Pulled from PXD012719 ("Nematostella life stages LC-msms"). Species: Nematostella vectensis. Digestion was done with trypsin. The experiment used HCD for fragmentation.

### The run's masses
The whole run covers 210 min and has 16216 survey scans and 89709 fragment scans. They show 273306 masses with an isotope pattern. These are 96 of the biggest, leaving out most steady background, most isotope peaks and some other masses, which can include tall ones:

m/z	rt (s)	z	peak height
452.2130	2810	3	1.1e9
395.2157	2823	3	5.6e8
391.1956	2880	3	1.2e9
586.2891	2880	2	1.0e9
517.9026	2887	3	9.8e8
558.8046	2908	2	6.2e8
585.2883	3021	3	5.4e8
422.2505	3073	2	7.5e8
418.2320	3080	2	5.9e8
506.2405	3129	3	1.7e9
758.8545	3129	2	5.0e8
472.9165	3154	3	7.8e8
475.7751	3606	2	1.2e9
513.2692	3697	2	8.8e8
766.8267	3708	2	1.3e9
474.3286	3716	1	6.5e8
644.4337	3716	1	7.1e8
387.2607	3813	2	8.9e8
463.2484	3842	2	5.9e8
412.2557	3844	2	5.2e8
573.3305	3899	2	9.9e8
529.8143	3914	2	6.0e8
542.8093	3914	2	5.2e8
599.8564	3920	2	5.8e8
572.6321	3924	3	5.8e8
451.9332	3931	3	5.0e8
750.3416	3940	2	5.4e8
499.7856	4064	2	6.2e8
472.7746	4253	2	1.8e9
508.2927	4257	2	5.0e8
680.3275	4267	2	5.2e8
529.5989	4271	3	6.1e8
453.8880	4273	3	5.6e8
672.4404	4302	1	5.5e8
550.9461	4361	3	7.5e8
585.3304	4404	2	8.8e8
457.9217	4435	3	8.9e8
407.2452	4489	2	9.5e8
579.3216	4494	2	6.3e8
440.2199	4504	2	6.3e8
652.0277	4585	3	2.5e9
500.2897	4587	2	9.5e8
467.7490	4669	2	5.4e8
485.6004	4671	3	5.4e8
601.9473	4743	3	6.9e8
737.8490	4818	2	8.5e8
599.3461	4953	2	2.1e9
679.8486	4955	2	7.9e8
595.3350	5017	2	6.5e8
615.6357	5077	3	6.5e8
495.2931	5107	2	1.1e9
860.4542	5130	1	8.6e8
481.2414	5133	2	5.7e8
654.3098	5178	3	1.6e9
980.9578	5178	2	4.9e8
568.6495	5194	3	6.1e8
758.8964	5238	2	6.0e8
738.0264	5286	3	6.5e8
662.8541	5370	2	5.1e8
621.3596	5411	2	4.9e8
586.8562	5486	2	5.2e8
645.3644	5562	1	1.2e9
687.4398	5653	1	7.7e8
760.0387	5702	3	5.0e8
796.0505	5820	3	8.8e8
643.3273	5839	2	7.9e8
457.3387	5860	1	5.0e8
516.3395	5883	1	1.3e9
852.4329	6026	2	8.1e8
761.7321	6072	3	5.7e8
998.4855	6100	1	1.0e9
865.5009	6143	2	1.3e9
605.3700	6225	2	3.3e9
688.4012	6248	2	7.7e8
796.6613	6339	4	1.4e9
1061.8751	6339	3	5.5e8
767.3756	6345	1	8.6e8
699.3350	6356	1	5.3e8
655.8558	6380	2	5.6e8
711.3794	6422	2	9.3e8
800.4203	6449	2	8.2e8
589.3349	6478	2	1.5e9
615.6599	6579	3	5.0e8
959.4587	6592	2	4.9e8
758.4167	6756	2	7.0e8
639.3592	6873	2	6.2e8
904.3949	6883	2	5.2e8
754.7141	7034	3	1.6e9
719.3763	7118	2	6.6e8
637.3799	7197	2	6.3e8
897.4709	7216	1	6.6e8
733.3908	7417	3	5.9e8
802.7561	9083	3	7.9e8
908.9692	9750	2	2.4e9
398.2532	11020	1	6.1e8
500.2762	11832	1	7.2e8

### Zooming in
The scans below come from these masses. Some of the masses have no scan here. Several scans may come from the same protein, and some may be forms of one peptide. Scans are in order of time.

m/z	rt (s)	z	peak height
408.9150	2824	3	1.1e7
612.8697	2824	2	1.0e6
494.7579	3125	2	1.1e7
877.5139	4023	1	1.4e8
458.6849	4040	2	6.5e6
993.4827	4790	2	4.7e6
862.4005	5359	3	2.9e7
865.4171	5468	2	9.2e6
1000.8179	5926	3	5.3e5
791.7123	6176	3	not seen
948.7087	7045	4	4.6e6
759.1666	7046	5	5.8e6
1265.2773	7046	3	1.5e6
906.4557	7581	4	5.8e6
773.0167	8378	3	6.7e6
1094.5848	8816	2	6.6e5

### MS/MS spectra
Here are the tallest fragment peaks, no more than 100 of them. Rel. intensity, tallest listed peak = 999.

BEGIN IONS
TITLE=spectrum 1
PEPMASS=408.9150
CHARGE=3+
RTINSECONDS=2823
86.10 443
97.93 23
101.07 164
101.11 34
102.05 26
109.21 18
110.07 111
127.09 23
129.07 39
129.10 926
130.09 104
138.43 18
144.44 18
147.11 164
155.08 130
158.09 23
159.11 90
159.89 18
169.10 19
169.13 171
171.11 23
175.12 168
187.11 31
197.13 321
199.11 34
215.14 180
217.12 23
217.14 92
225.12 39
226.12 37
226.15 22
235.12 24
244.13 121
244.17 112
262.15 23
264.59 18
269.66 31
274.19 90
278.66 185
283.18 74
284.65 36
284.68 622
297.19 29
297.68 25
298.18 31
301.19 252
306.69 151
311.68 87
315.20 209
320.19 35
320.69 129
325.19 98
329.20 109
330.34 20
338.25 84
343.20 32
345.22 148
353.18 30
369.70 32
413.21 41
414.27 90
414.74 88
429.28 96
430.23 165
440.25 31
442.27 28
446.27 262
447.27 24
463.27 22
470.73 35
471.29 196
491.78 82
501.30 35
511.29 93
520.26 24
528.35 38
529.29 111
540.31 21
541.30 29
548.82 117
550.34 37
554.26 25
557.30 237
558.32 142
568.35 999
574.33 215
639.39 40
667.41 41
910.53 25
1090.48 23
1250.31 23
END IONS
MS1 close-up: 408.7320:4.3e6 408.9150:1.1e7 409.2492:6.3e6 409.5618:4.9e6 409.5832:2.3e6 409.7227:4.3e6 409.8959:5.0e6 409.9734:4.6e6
Ion assignments:
ion	m/z
y1 +K	147.11
y2 +P	244.17
y3 +G	301.19
y4 +I	414.27
y5 +G	471.29
y6 +P	568.35
y6 2+	284.68
y7 +V	667.41
y9 +DK	910.53
y11 2+ +SV	548.82
b3 +KSV	315.20
b4 +D	430.23
b5 +K	558.32
b6 2+ +V	329.20
y1-H2O	129.10
y1-NH3	130.09
y2-H2O	226.15
y3-H2O	283.18
b2-NH3	199.11
b3-H2O	297.19
b3-NH3	298.18
b4-NH3	413.21
b5-H2O	540.31
b5-NH3	541.30
b6-H2O	639.39
b6-H2O 2+	320.19
b6-NH3 2+	320.69
a1	101.11
PG-CO internal	127.09
PG internal	155.08
SV-CO internal	159.11
SV-H2O internal	169.10
VP-CO internal	169.13
GI internal	171.11
SV internal	187.11
VP internal	197.13
DK internal	244.13
PGIG internal	325.19
VDK internal	343.20
DKVP internal	440.25
VDKV internal	442.27
imm. L/I	86.10
Assignment: KSVDKVPGIGPK
ID confidence: 99%

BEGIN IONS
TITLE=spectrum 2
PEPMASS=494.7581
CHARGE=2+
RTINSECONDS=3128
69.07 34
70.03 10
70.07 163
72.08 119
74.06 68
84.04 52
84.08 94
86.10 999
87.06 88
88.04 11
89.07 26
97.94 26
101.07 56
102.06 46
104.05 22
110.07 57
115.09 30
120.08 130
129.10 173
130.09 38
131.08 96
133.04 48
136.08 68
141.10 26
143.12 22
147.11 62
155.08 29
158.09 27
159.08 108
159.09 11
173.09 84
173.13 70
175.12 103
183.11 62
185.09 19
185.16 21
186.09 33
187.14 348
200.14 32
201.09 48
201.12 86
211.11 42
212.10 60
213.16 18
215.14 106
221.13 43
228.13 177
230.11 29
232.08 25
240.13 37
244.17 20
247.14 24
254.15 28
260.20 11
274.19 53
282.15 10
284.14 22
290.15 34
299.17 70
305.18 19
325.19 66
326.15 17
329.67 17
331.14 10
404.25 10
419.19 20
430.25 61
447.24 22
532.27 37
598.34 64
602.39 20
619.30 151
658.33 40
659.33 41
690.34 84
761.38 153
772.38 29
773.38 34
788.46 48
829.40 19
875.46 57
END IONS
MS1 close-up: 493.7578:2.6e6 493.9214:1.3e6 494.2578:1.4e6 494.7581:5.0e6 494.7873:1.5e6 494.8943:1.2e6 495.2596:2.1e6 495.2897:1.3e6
Ion assignments:
ion	m/z
y1 +R	175.12
y2 +D	290.15
y3 +E	419.19
y4 +I	532.27
y5 +S	619.30
y6 +A	690.34
y7 +A	761.38
b2 +IN	228.13
b3 +A	299.17
y1-NH3	158.09
b2-NH3	211.11
b3-NH3	282.15
a2	200.14
AAS-H2O internal	212.10
AAS internal	230.11
imm. E-H2O	84.04
imm. L/I	86.10
imm. N	87.06
imm. D	88.04
imm. E	102.06
Assignment: INAASIEDR
ID confidence: 99%

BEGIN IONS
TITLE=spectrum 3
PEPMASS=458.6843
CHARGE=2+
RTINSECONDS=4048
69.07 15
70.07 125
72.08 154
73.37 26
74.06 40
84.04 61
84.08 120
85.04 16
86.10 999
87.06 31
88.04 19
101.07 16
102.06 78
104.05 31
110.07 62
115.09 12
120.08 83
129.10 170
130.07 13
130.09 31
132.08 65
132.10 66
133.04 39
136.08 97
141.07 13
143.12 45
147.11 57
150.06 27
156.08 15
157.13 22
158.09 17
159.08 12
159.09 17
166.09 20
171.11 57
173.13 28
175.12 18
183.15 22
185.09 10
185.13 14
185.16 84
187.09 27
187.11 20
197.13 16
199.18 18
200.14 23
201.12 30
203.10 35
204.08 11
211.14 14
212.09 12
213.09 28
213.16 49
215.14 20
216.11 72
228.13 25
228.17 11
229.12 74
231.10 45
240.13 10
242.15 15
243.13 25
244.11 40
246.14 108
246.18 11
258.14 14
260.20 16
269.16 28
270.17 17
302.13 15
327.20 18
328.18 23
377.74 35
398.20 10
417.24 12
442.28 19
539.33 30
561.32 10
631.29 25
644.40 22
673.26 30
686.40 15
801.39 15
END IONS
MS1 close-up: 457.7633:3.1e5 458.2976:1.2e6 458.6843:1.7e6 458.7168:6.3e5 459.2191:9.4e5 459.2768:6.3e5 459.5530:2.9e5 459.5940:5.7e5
Ion assignments: none made
Assignment: unknown

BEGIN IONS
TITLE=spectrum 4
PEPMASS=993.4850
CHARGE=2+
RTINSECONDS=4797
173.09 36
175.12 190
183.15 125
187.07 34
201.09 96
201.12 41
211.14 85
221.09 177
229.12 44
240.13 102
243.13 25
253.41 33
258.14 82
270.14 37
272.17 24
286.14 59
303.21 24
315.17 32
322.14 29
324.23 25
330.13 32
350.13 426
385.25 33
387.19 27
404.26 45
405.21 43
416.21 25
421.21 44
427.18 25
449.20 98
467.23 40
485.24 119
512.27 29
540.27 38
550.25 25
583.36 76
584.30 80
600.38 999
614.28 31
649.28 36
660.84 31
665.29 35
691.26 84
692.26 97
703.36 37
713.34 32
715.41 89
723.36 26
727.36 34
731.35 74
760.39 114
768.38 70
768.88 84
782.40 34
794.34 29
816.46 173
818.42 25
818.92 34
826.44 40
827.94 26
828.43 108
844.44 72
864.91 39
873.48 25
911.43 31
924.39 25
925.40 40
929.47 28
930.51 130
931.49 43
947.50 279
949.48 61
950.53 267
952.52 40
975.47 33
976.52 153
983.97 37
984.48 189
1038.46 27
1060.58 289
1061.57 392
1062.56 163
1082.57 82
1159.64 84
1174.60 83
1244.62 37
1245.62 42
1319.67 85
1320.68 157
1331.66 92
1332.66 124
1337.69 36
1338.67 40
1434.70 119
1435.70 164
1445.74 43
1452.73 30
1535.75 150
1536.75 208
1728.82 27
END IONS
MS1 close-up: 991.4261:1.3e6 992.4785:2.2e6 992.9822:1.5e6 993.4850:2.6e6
Ion assignments:
ion	m/z
y6	703.36
y7 +G	760.39
y8 +I	873.48
y9 +G	930.51
y11 +IM	1174.60
y12 +Y	1337.69
y13 +D	1452.73
y15 +FE	1728.82
y15 2+	864.91
b2 +EK	258.14
b3 +F	405.21
b5 +ED	649.28
y12-H2O	1319.67
y12-NH3	1320.68
y12-NH3 2+	660.84
y13-H2O	1434.70
y13-NH3	1435.70
b2-H2O	240.13
b6-H2O	794.34
b8-H2O	1038.46
b16-H2O 2+	911.43
precursor-H2O 2+	984.48
Assignment: EKFEDYIMGIGANNKEK
ID confidence: 99%

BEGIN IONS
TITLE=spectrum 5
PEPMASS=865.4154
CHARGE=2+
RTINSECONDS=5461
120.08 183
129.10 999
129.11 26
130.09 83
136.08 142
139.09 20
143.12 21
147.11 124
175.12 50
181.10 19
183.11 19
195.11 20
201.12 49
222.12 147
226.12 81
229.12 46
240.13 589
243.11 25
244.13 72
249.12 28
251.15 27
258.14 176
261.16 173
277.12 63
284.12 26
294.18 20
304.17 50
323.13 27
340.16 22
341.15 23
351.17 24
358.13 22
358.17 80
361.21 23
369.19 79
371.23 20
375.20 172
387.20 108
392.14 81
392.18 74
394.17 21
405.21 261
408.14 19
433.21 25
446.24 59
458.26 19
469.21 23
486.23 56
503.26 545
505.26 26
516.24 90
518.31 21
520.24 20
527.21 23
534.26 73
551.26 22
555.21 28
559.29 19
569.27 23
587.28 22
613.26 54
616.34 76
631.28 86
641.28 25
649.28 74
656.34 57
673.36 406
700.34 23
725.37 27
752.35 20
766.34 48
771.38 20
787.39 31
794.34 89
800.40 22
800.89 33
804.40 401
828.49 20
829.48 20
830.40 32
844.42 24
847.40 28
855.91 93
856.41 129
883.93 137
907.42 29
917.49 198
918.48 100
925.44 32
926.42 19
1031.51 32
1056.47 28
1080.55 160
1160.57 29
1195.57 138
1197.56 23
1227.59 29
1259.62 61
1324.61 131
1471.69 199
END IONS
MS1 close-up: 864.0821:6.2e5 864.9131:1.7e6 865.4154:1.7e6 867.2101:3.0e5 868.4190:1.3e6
Ion assignments:
ion	m/z
y1 +K	147.11
y2 +N	261.16
y3 +N	375.20
y4 +A	446.24
y5 +G	503.26
y6 +I	616.34
y7 +G	673.36
y8 +M	804.40
y9 +I	917.49
y10 +Y	1080.55
y11 +D	1195.57
y12 +E	1324.61
y13 +F	1471.69
y14 2+ +K	800.40
b2 +EK	258.14
b3 +F	405.21
b4 +E	534.26
b5 +D	649.28
b7 +YI	925.44
b8 +M	1056.47
y1-H2O	129.10
y1-NH3	130.09
y2-NH3	244.13
y3-NH3	358.17
y5-NH3	486.23
y7-NH3	656.34
b2-H2O	240.13
b3-H2O	387.20
b4-H2O	516.24
b5-H2O	631.28
b6-H2O	794.34
b7-H2O	907.42
precursor-H2O 2+	855.91
precursor-NH3 2+	856.41
GAN internal	243.11
FE-CO internal	249.12
FE internal	277.12
FED internal	392.14
DYI internal	392.18
EDY internal	408.14
KFED internal	520.24
FEDY internal	555.21
imm. F	120.08
imm. Y	136.08
y14 2+ iso1	800.89
Assignment: EKFEDYIMGIGANNK at M+1
ID confidence: 99%

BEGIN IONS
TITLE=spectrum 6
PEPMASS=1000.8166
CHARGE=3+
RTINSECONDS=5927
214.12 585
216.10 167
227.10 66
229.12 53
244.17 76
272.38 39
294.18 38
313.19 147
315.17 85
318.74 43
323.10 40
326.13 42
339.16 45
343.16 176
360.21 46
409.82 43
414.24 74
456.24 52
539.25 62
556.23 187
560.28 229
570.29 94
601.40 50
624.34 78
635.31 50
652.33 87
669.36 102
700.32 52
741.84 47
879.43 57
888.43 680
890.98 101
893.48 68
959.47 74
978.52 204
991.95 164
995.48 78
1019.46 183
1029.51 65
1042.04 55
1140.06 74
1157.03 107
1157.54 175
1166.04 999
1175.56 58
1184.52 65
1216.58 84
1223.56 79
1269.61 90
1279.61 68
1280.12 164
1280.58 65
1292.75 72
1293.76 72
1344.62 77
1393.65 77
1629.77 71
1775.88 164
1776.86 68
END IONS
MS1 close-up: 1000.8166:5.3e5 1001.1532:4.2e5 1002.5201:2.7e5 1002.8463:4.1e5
Ion assignments:
ion	m/z
y2 +FK	294.18
y4 +HE	560.28
y14 2+	888.43
y16 2+ +VD	995.48
y19 2+ +PED	1166.04
y21 2+ +NL	1279.61
y23 2+ +VE	1393.65
b2 +VN	214.12
b3 +V	313.19
b6 +ENL	669.36
y14-H2O 2+	879.43
y19-H2O 2+	1157.03
b5-NH3	539.25
b6-NH3	652.33
b23-H2O 2+	1344.62
PE internal	227.10
VE internal	229.12
NVE internal	343.16
VENL internal	456.24
PEDVD internal	556.23
y19-H2O 2+ iso1	1157.54
y21 2+ iso1	1280.12
Assignment: VNVENLPEDVDPALREEYLEDHEFK at M+1
ID confidence: 90%

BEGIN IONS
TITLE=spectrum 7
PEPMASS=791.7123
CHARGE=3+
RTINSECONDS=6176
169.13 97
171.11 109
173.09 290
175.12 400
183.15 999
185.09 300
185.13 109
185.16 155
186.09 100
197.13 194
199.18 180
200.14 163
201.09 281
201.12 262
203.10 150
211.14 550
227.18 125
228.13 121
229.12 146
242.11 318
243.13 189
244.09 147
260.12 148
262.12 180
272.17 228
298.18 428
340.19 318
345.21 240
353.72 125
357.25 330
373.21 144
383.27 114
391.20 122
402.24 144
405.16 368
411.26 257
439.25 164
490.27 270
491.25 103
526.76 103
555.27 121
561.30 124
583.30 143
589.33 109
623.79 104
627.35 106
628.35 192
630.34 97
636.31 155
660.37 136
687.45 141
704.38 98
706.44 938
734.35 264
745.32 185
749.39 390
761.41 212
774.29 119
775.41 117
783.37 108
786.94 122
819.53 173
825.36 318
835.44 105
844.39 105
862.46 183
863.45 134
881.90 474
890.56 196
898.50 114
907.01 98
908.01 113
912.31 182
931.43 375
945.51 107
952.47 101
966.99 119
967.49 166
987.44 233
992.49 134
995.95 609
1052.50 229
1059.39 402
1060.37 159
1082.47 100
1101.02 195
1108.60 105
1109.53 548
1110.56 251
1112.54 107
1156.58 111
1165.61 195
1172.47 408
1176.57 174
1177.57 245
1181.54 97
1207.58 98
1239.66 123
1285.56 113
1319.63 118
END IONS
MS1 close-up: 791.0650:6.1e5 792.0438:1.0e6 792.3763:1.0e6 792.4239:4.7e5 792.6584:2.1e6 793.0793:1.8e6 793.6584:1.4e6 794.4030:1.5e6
Ion assignments:
ion	m/z
y1 +R	175.12
y9	1109.53
y9 2+	555.27
y10 2+ +H	623.79
y13 2+ +C[Carbamidomethyl]EN	825.36
y14 2+ +L	881.90
y15 2+ +V	931.43
y16 2+ +E	995.95
y17 2+ +I	1052.50
y18 2+ +P	1101.02
y18 3+	734.35
b2 +AT	173.09
y16-NH3 2+	987.44
Assignment: ATPIEVLC[Carbamidomethyl]ENHPEEMATYLR
ID confidence: 90%
Likely interfering peptide: SPLIIFSDC[Carbamidomethyl]DMER/2 at m/z 791.86, with b2 185.09, b3 298.18, b4 411.26, y8 1059.39, y9 1172.47

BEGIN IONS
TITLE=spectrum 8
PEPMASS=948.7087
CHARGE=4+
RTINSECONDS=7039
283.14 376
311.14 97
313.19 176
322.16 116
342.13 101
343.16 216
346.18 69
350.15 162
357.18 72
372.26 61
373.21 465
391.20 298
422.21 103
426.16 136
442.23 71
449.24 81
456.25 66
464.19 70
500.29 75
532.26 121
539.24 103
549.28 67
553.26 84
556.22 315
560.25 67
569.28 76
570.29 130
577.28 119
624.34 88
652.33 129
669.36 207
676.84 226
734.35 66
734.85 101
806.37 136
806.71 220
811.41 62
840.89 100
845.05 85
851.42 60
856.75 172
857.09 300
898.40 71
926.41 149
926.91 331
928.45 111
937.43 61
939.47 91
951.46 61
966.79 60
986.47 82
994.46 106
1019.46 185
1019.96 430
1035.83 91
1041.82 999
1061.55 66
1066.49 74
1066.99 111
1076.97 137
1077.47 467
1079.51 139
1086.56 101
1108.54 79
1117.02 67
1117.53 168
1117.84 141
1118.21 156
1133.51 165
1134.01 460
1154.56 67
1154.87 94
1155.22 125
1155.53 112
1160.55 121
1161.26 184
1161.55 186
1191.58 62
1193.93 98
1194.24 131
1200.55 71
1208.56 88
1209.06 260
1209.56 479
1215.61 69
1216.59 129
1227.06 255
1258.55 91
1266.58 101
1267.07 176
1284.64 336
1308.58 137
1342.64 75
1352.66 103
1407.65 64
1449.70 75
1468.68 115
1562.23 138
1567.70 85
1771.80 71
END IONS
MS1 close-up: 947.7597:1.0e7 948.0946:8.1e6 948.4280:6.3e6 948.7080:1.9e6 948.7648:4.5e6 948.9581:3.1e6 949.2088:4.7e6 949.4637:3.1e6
Ion assignments:
ion	m/z
y4	422.21
y5 +F	569.28
y7 +EL	811.41
y9 +FK	1086.56
y10 +E	1215.61
y11 +H	1352.66
y11 2+	676.84
y12 2+ +D	734.35
y21 2+	1284.64
y21 3+	856.75
y26 2+	1562.23
y26 3+	1041.82
y27 3+ +L	1079.51
y28 3+ +N	1117.53
y29 3+ +E	1160.55
b3 +VNV	313.19
b4 +E	442.23
b6 +NL	669.36
b25 3+	994.46
y12-H2O	1449.70
y15-NH3 2+	928.45
y19-H2O 2+	1191.58
b5-NH3	539.24
b6-NH3	652.33
b17-H2O 2+	951.46
b20-NH3 2+	1154.56
PED internal	342.13
NVE internal	343.16
ENL internal	357.18
VENL internal	456.25
y12 2+ iso1	734.85
y21 3+ iso1	857.09
Assignment: VNVENLPEDVDPALREEYLEDHEFKELFGMSK
ID confidence: 90%

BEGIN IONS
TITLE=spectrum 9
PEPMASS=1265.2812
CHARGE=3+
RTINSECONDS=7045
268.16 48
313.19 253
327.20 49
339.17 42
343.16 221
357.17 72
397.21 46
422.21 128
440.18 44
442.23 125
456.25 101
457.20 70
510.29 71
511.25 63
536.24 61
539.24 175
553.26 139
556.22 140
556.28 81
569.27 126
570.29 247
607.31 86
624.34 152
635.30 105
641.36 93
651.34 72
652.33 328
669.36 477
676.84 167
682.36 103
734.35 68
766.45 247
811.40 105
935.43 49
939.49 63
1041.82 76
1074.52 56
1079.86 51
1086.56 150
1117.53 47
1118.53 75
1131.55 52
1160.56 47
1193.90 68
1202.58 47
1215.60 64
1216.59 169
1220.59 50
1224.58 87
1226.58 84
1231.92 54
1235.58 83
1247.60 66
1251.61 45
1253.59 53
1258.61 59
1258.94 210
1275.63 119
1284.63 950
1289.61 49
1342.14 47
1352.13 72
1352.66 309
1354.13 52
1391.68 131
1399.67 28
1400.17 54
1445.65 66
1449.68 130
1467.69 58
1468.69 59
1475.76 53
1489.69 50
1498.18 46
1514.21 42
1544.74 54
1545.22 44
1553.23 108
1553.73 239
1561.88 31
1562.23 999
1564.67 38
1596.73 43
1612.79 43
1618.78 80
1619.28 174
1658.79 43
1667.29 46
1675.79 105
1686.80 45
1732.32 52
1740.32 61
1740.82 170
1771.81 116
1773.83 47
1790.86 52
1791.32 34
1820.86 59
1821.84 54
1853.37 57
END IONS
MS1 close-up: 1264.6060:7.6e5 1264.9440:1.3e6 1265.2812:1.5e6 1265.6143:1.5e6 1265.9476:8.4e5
Ion assignments:
ion	m/z
y4	422.21
y5 +F	569.27
y6 +L	682.36
y7 +E	811.40
y8 +K	939.49
y9 +F	1086.56
y10 +E	1215.60
y11 +H	1352.66
y11 2+	676.84
y12 +D	1467.69
y12 2+	734.35
y13 +E	1596.73
y21 2+	1284.63
y22 2+ +D	1342.14
y23 2+ +V	1391.68
y26 2+ +PED	1562.23
y27 2+ +L	1618.78
y28 2+ +N	1675.79
y29 2+ +E	1740.32
b3 +VNV	313.19
b4 +E	442.23
b6 +NL	669.36
b11	1224.58
b21 2+	1220.59
y12-H2O	1449.68
y21-H2O 2+	1275.63
y26-H2O 2+	1553.23
y26-NH3 2+	1553.73
y28-NH3 2+	1667.29
b5-NH3	539.24
b6-H2O	651.34
b6-NH3	652.33
a6	641.36
precursor-H2O 3+	1258.61
precursor-NH3 3+	1258.94
ENL-H2O internal	339.17
NVE internal	343.16
ENL internal	357.17
DPAL internal	397.21
VENL internal	456.25
NVEN internal	457.20
PEDVD internal	556.22
y12 iso1	1468.69
y27 2+ iso1	1619.28
y29 2+ iso1	1740.82
Assignment: VNVENLPEDVDPALREEYLEDHEFKELFGMSK at M+2
ID confidence: 99%

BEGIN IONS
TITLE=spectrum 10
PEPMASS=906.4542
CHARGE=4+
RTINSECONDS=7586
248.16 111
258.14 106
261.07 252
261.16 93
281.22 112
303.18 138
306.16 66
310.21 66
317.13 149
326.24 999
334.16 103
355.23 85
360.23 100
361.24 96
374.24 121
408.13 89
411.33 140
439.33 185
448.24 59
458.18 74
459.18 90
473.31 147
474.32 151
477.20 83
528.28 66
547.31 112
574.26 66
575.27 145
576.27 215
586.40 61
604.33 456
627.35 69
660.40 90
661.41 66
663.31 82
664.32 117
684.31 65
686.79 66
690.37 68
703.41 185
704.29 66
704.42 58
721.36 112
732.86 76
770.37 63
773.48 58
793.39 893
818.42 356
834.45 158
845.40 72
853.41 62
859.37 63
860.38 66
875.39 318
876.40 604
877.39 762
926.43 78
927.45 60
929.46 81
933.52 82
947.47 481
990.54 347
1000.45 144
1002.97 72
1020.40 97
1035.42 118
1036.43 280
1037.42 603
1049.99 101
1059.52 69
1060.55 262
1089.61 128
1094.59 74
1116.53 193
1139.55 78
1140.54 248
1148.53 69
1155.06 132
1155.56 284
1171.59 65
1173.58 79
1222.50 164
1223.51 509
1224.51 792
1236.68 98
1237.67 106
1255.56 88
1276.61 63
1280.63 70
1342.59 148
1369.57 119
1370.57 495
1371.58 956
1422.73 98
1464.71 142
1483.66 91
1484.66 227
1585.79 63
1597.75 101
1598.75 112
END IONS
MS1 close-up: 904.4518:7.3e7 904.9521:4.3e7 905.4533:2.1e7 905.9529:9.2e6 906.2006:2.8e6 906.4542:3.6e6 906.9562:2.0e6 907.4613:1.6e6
Ion assignments:
ion	m/z
y2 +TK	248.16
y3 +I	361.24
y5 +GE	547.31
y6 +G	604.33
y7 +V	703.41
y8 +D	818.42
y9 +E	947.47
y10 +L	1060.55
b10	1148.53
b11 +Q	1276.61
b19 2+	1116.53
b22 2+ +LSQ	1280.63
y9-H2O	929.46
y11-NH3	1171.59
b18-H2O 2+	1049.99
Assignment: GMSIEEMKELQEEVNKQIDLSQLEDVGGEITK at M+3
ID confidence: 90%

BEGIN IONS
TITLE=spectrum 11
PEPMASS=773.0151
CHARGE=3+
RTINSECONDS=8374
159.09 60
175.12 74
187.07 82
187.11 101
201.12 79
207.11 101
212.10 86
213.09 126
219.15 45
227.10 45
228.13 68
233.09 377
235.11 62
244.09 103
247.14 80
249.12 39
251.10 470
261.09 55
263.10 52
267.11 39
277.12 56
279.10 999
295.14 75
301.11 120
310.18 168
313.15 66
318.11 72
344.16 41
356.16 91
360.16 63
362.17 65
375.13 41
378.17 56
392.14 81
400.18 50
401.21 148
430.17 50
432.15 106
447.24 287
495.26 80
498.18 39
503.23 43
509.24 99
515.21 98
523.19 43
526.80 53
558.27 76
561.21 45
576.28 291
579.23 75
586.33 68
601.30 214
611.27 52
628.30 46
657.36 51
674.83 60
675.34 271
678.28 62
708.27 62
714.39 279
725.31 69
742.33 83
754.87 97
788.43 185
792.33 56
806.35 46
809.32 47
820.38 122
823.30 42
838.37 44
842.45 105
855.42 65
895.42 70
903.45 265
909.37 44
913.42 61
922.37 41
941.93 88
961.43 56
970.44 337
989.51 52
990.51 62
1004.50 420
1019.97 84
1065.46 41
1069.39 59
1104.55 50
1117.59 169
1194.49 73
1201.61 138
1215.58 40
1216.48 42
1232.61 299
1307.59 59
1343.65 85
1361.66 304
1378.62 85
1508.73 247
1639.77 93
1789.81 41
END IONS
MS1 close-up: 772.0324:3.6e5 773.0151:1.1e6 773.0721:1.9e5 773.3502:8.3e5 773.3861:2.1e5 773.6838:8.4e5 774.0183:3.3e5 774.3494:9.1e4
Ion assignments:
ion	m/z
y2 +YK	310.18
y3 +H	447.24
y4 +E	576.28
y5 +V	675.34
y6 +L	788.43
y7 +D	903.45
y8 +T	1004.50
y9 +L	1117.59
y10 +D	1232.61
y11 +E	1361.66
y12 +F	1508.73
y12 2+	754.87
y13 +M	1639.77
y13 2+	820.38
y15 2+ +GE	913.42
y16 2+ +G	941.93
y17 2+ +G	970.44
y18 2+ +V	1019.97
b2 +YD	279.10
b3 +V	378.17
b7	678.28
b8 +M	809.32
y4-H2O	558.27
y10-NH3	1215.58
y11-H2O	1343.65
y17-H2O 2+	961.43
b2-H2O	261.09
b3-H2O	360.16
a2	251.10
GE internal	187.07
GGE internal	244.09
FE-CO internal	249.12
EH internal	267.11
FE internal	277.12
GEM internal	318.11
GGEM internal	375.13
FED internal	392.14
EHY internal	430.17
MFED internal	523.19
Assignment: YDVGGGEMFEDLTDLVEHYK
ID confidence: 99%

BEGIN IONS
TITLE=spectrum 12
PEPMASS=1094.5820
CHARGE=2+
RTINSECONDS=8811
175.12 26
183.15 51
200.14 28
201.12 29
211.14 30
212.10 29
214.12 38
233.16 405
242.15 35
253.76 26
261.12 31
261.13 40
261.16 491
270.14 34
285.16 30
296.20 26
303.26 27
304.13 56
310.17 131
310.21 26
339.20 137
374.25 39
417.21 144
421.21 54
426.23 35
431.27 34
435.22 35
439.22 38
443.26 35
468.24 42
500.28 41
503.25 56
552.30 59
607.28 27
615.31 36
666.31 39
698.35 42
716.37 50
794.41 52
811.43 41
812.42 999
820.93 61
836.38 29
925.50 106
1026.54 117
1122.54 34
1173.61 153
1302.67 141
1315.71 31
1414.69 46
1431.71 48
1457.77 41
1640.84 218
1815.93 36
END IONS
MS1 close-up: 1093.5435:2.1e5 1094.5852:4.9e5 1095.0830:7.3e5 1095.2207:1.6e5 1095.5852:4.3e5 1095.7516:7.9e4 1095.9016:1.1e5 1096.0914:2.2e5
Ion assignments:
ion	m/z
y2 +YK	310.17
y3 +E	439.22
y4 +L	552.30
y6 +PY	812.42
y7 +I	925.50
y8 +T	1026.54
y9 +F	1173.61
y10 +E	1302.67
y13 +PLQ	1640.84
y13 2+	820.93
b2 +FL	261.16
b3 +I	374.25
y3-H2O	421.21
y5-NH3	698.35
y6-H2O	794.41
b4-H2O	443.26
a2	233.16
PL-CO internal	183.15
IS internal	201.12
PL internal	211.14
LQ internal	242.15
PY internal	261.12
PLQ internal	339.20
SPLQ internal	426.23
PLQE internal	468.24
PYLE internal	503.25
PLQEF internal	615.31
Assignment: FLISSPLQEFTIPYLEYK
ID confidence: 99%

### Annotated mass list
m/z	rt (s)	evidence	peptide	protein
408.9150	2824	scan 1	KSVDKVPGIGPK	Barrier-to-autointegration factor 1 (A7SE30)
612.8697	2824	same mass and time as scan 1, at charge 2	KSVDKVPGIGPK	Barrier-to-autointegration factor 1 (A7SE30)
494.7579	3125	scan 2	INAASIEDR	SH2 domain-containing protein (A7T4V9)
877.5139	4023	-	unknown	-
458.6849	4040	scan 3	unknown	-
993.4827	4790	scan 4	EKFEDYIMGIGANNKEK	Barrier-to-autointegration factor 1 (A7SE30)
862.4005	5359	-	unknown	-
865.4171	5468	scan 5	EKFEDYIMGIGANNK at M+1	Barrier-to-autointegration factor 1 (A7SE30)
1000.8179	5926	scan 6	VNVENLPEDVDPALREEYLEDHEFK at M+1	HP domain-containing protein (A7RY13)
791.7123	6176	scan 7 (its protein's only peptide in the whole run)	ATPIEVLC[Carbamidomethyl]ENHPEEMATYLR	non-specific serine/threonine protein kinase (A7SPP6) (rests on one peptide)
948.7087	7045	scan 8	VNVENLPEDVDPALREEYLEDHEFKELFGMSK	HP domain-containing protein (A7RY13)
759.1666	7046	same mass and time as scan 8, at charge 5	VNVENLPEDVDPALREEYLEDHEFKELFGMSK	HP domain-containing protein (A7RY13)
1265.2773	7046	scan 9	VNVENLPEDVDPALREEYLEDHEFKELFGMSK at M+2	HP domain-containing protein (A7RY13)
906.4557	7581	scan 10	GMSIEEMKELQEEVNKQIDLSQLEDVGGEITK at M+3	HP domain-containing protein (A7RY13)
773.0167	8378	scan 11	YDVGGGEMFEDLTDLVEHYK	SH2 domain-containing protein (A7T4V9)
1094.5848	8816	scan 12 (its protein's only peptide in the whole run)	FLISSPLQEFTIPYLEYK	Uncharacterized protein (A7T5S5) (rests on one peptide)

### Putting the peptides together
- Scans 1, 4 and 5: 3 peptides of Barrier-to-autointegration factor 1 (NEMVEDRAFT_v1g114897, A7SE30). These scans cover residues 17-28 and 56-72 of its 87 residues.
- Scans 2 and 11: 2 peptides of SH2 domain-containing protein (NEMVEDRAFT_v1g8255, A7T4V9). These scans cover residues 2-21 and 44-52 of its 74 residues.
- Scans 6, 8, 9 and 10: 3 peptides of HP domain-containing protein (NEMVEDRAFT_v1g203827, A7RY13). These scans cover residues 803-834 and 843-874 of its 895 residues.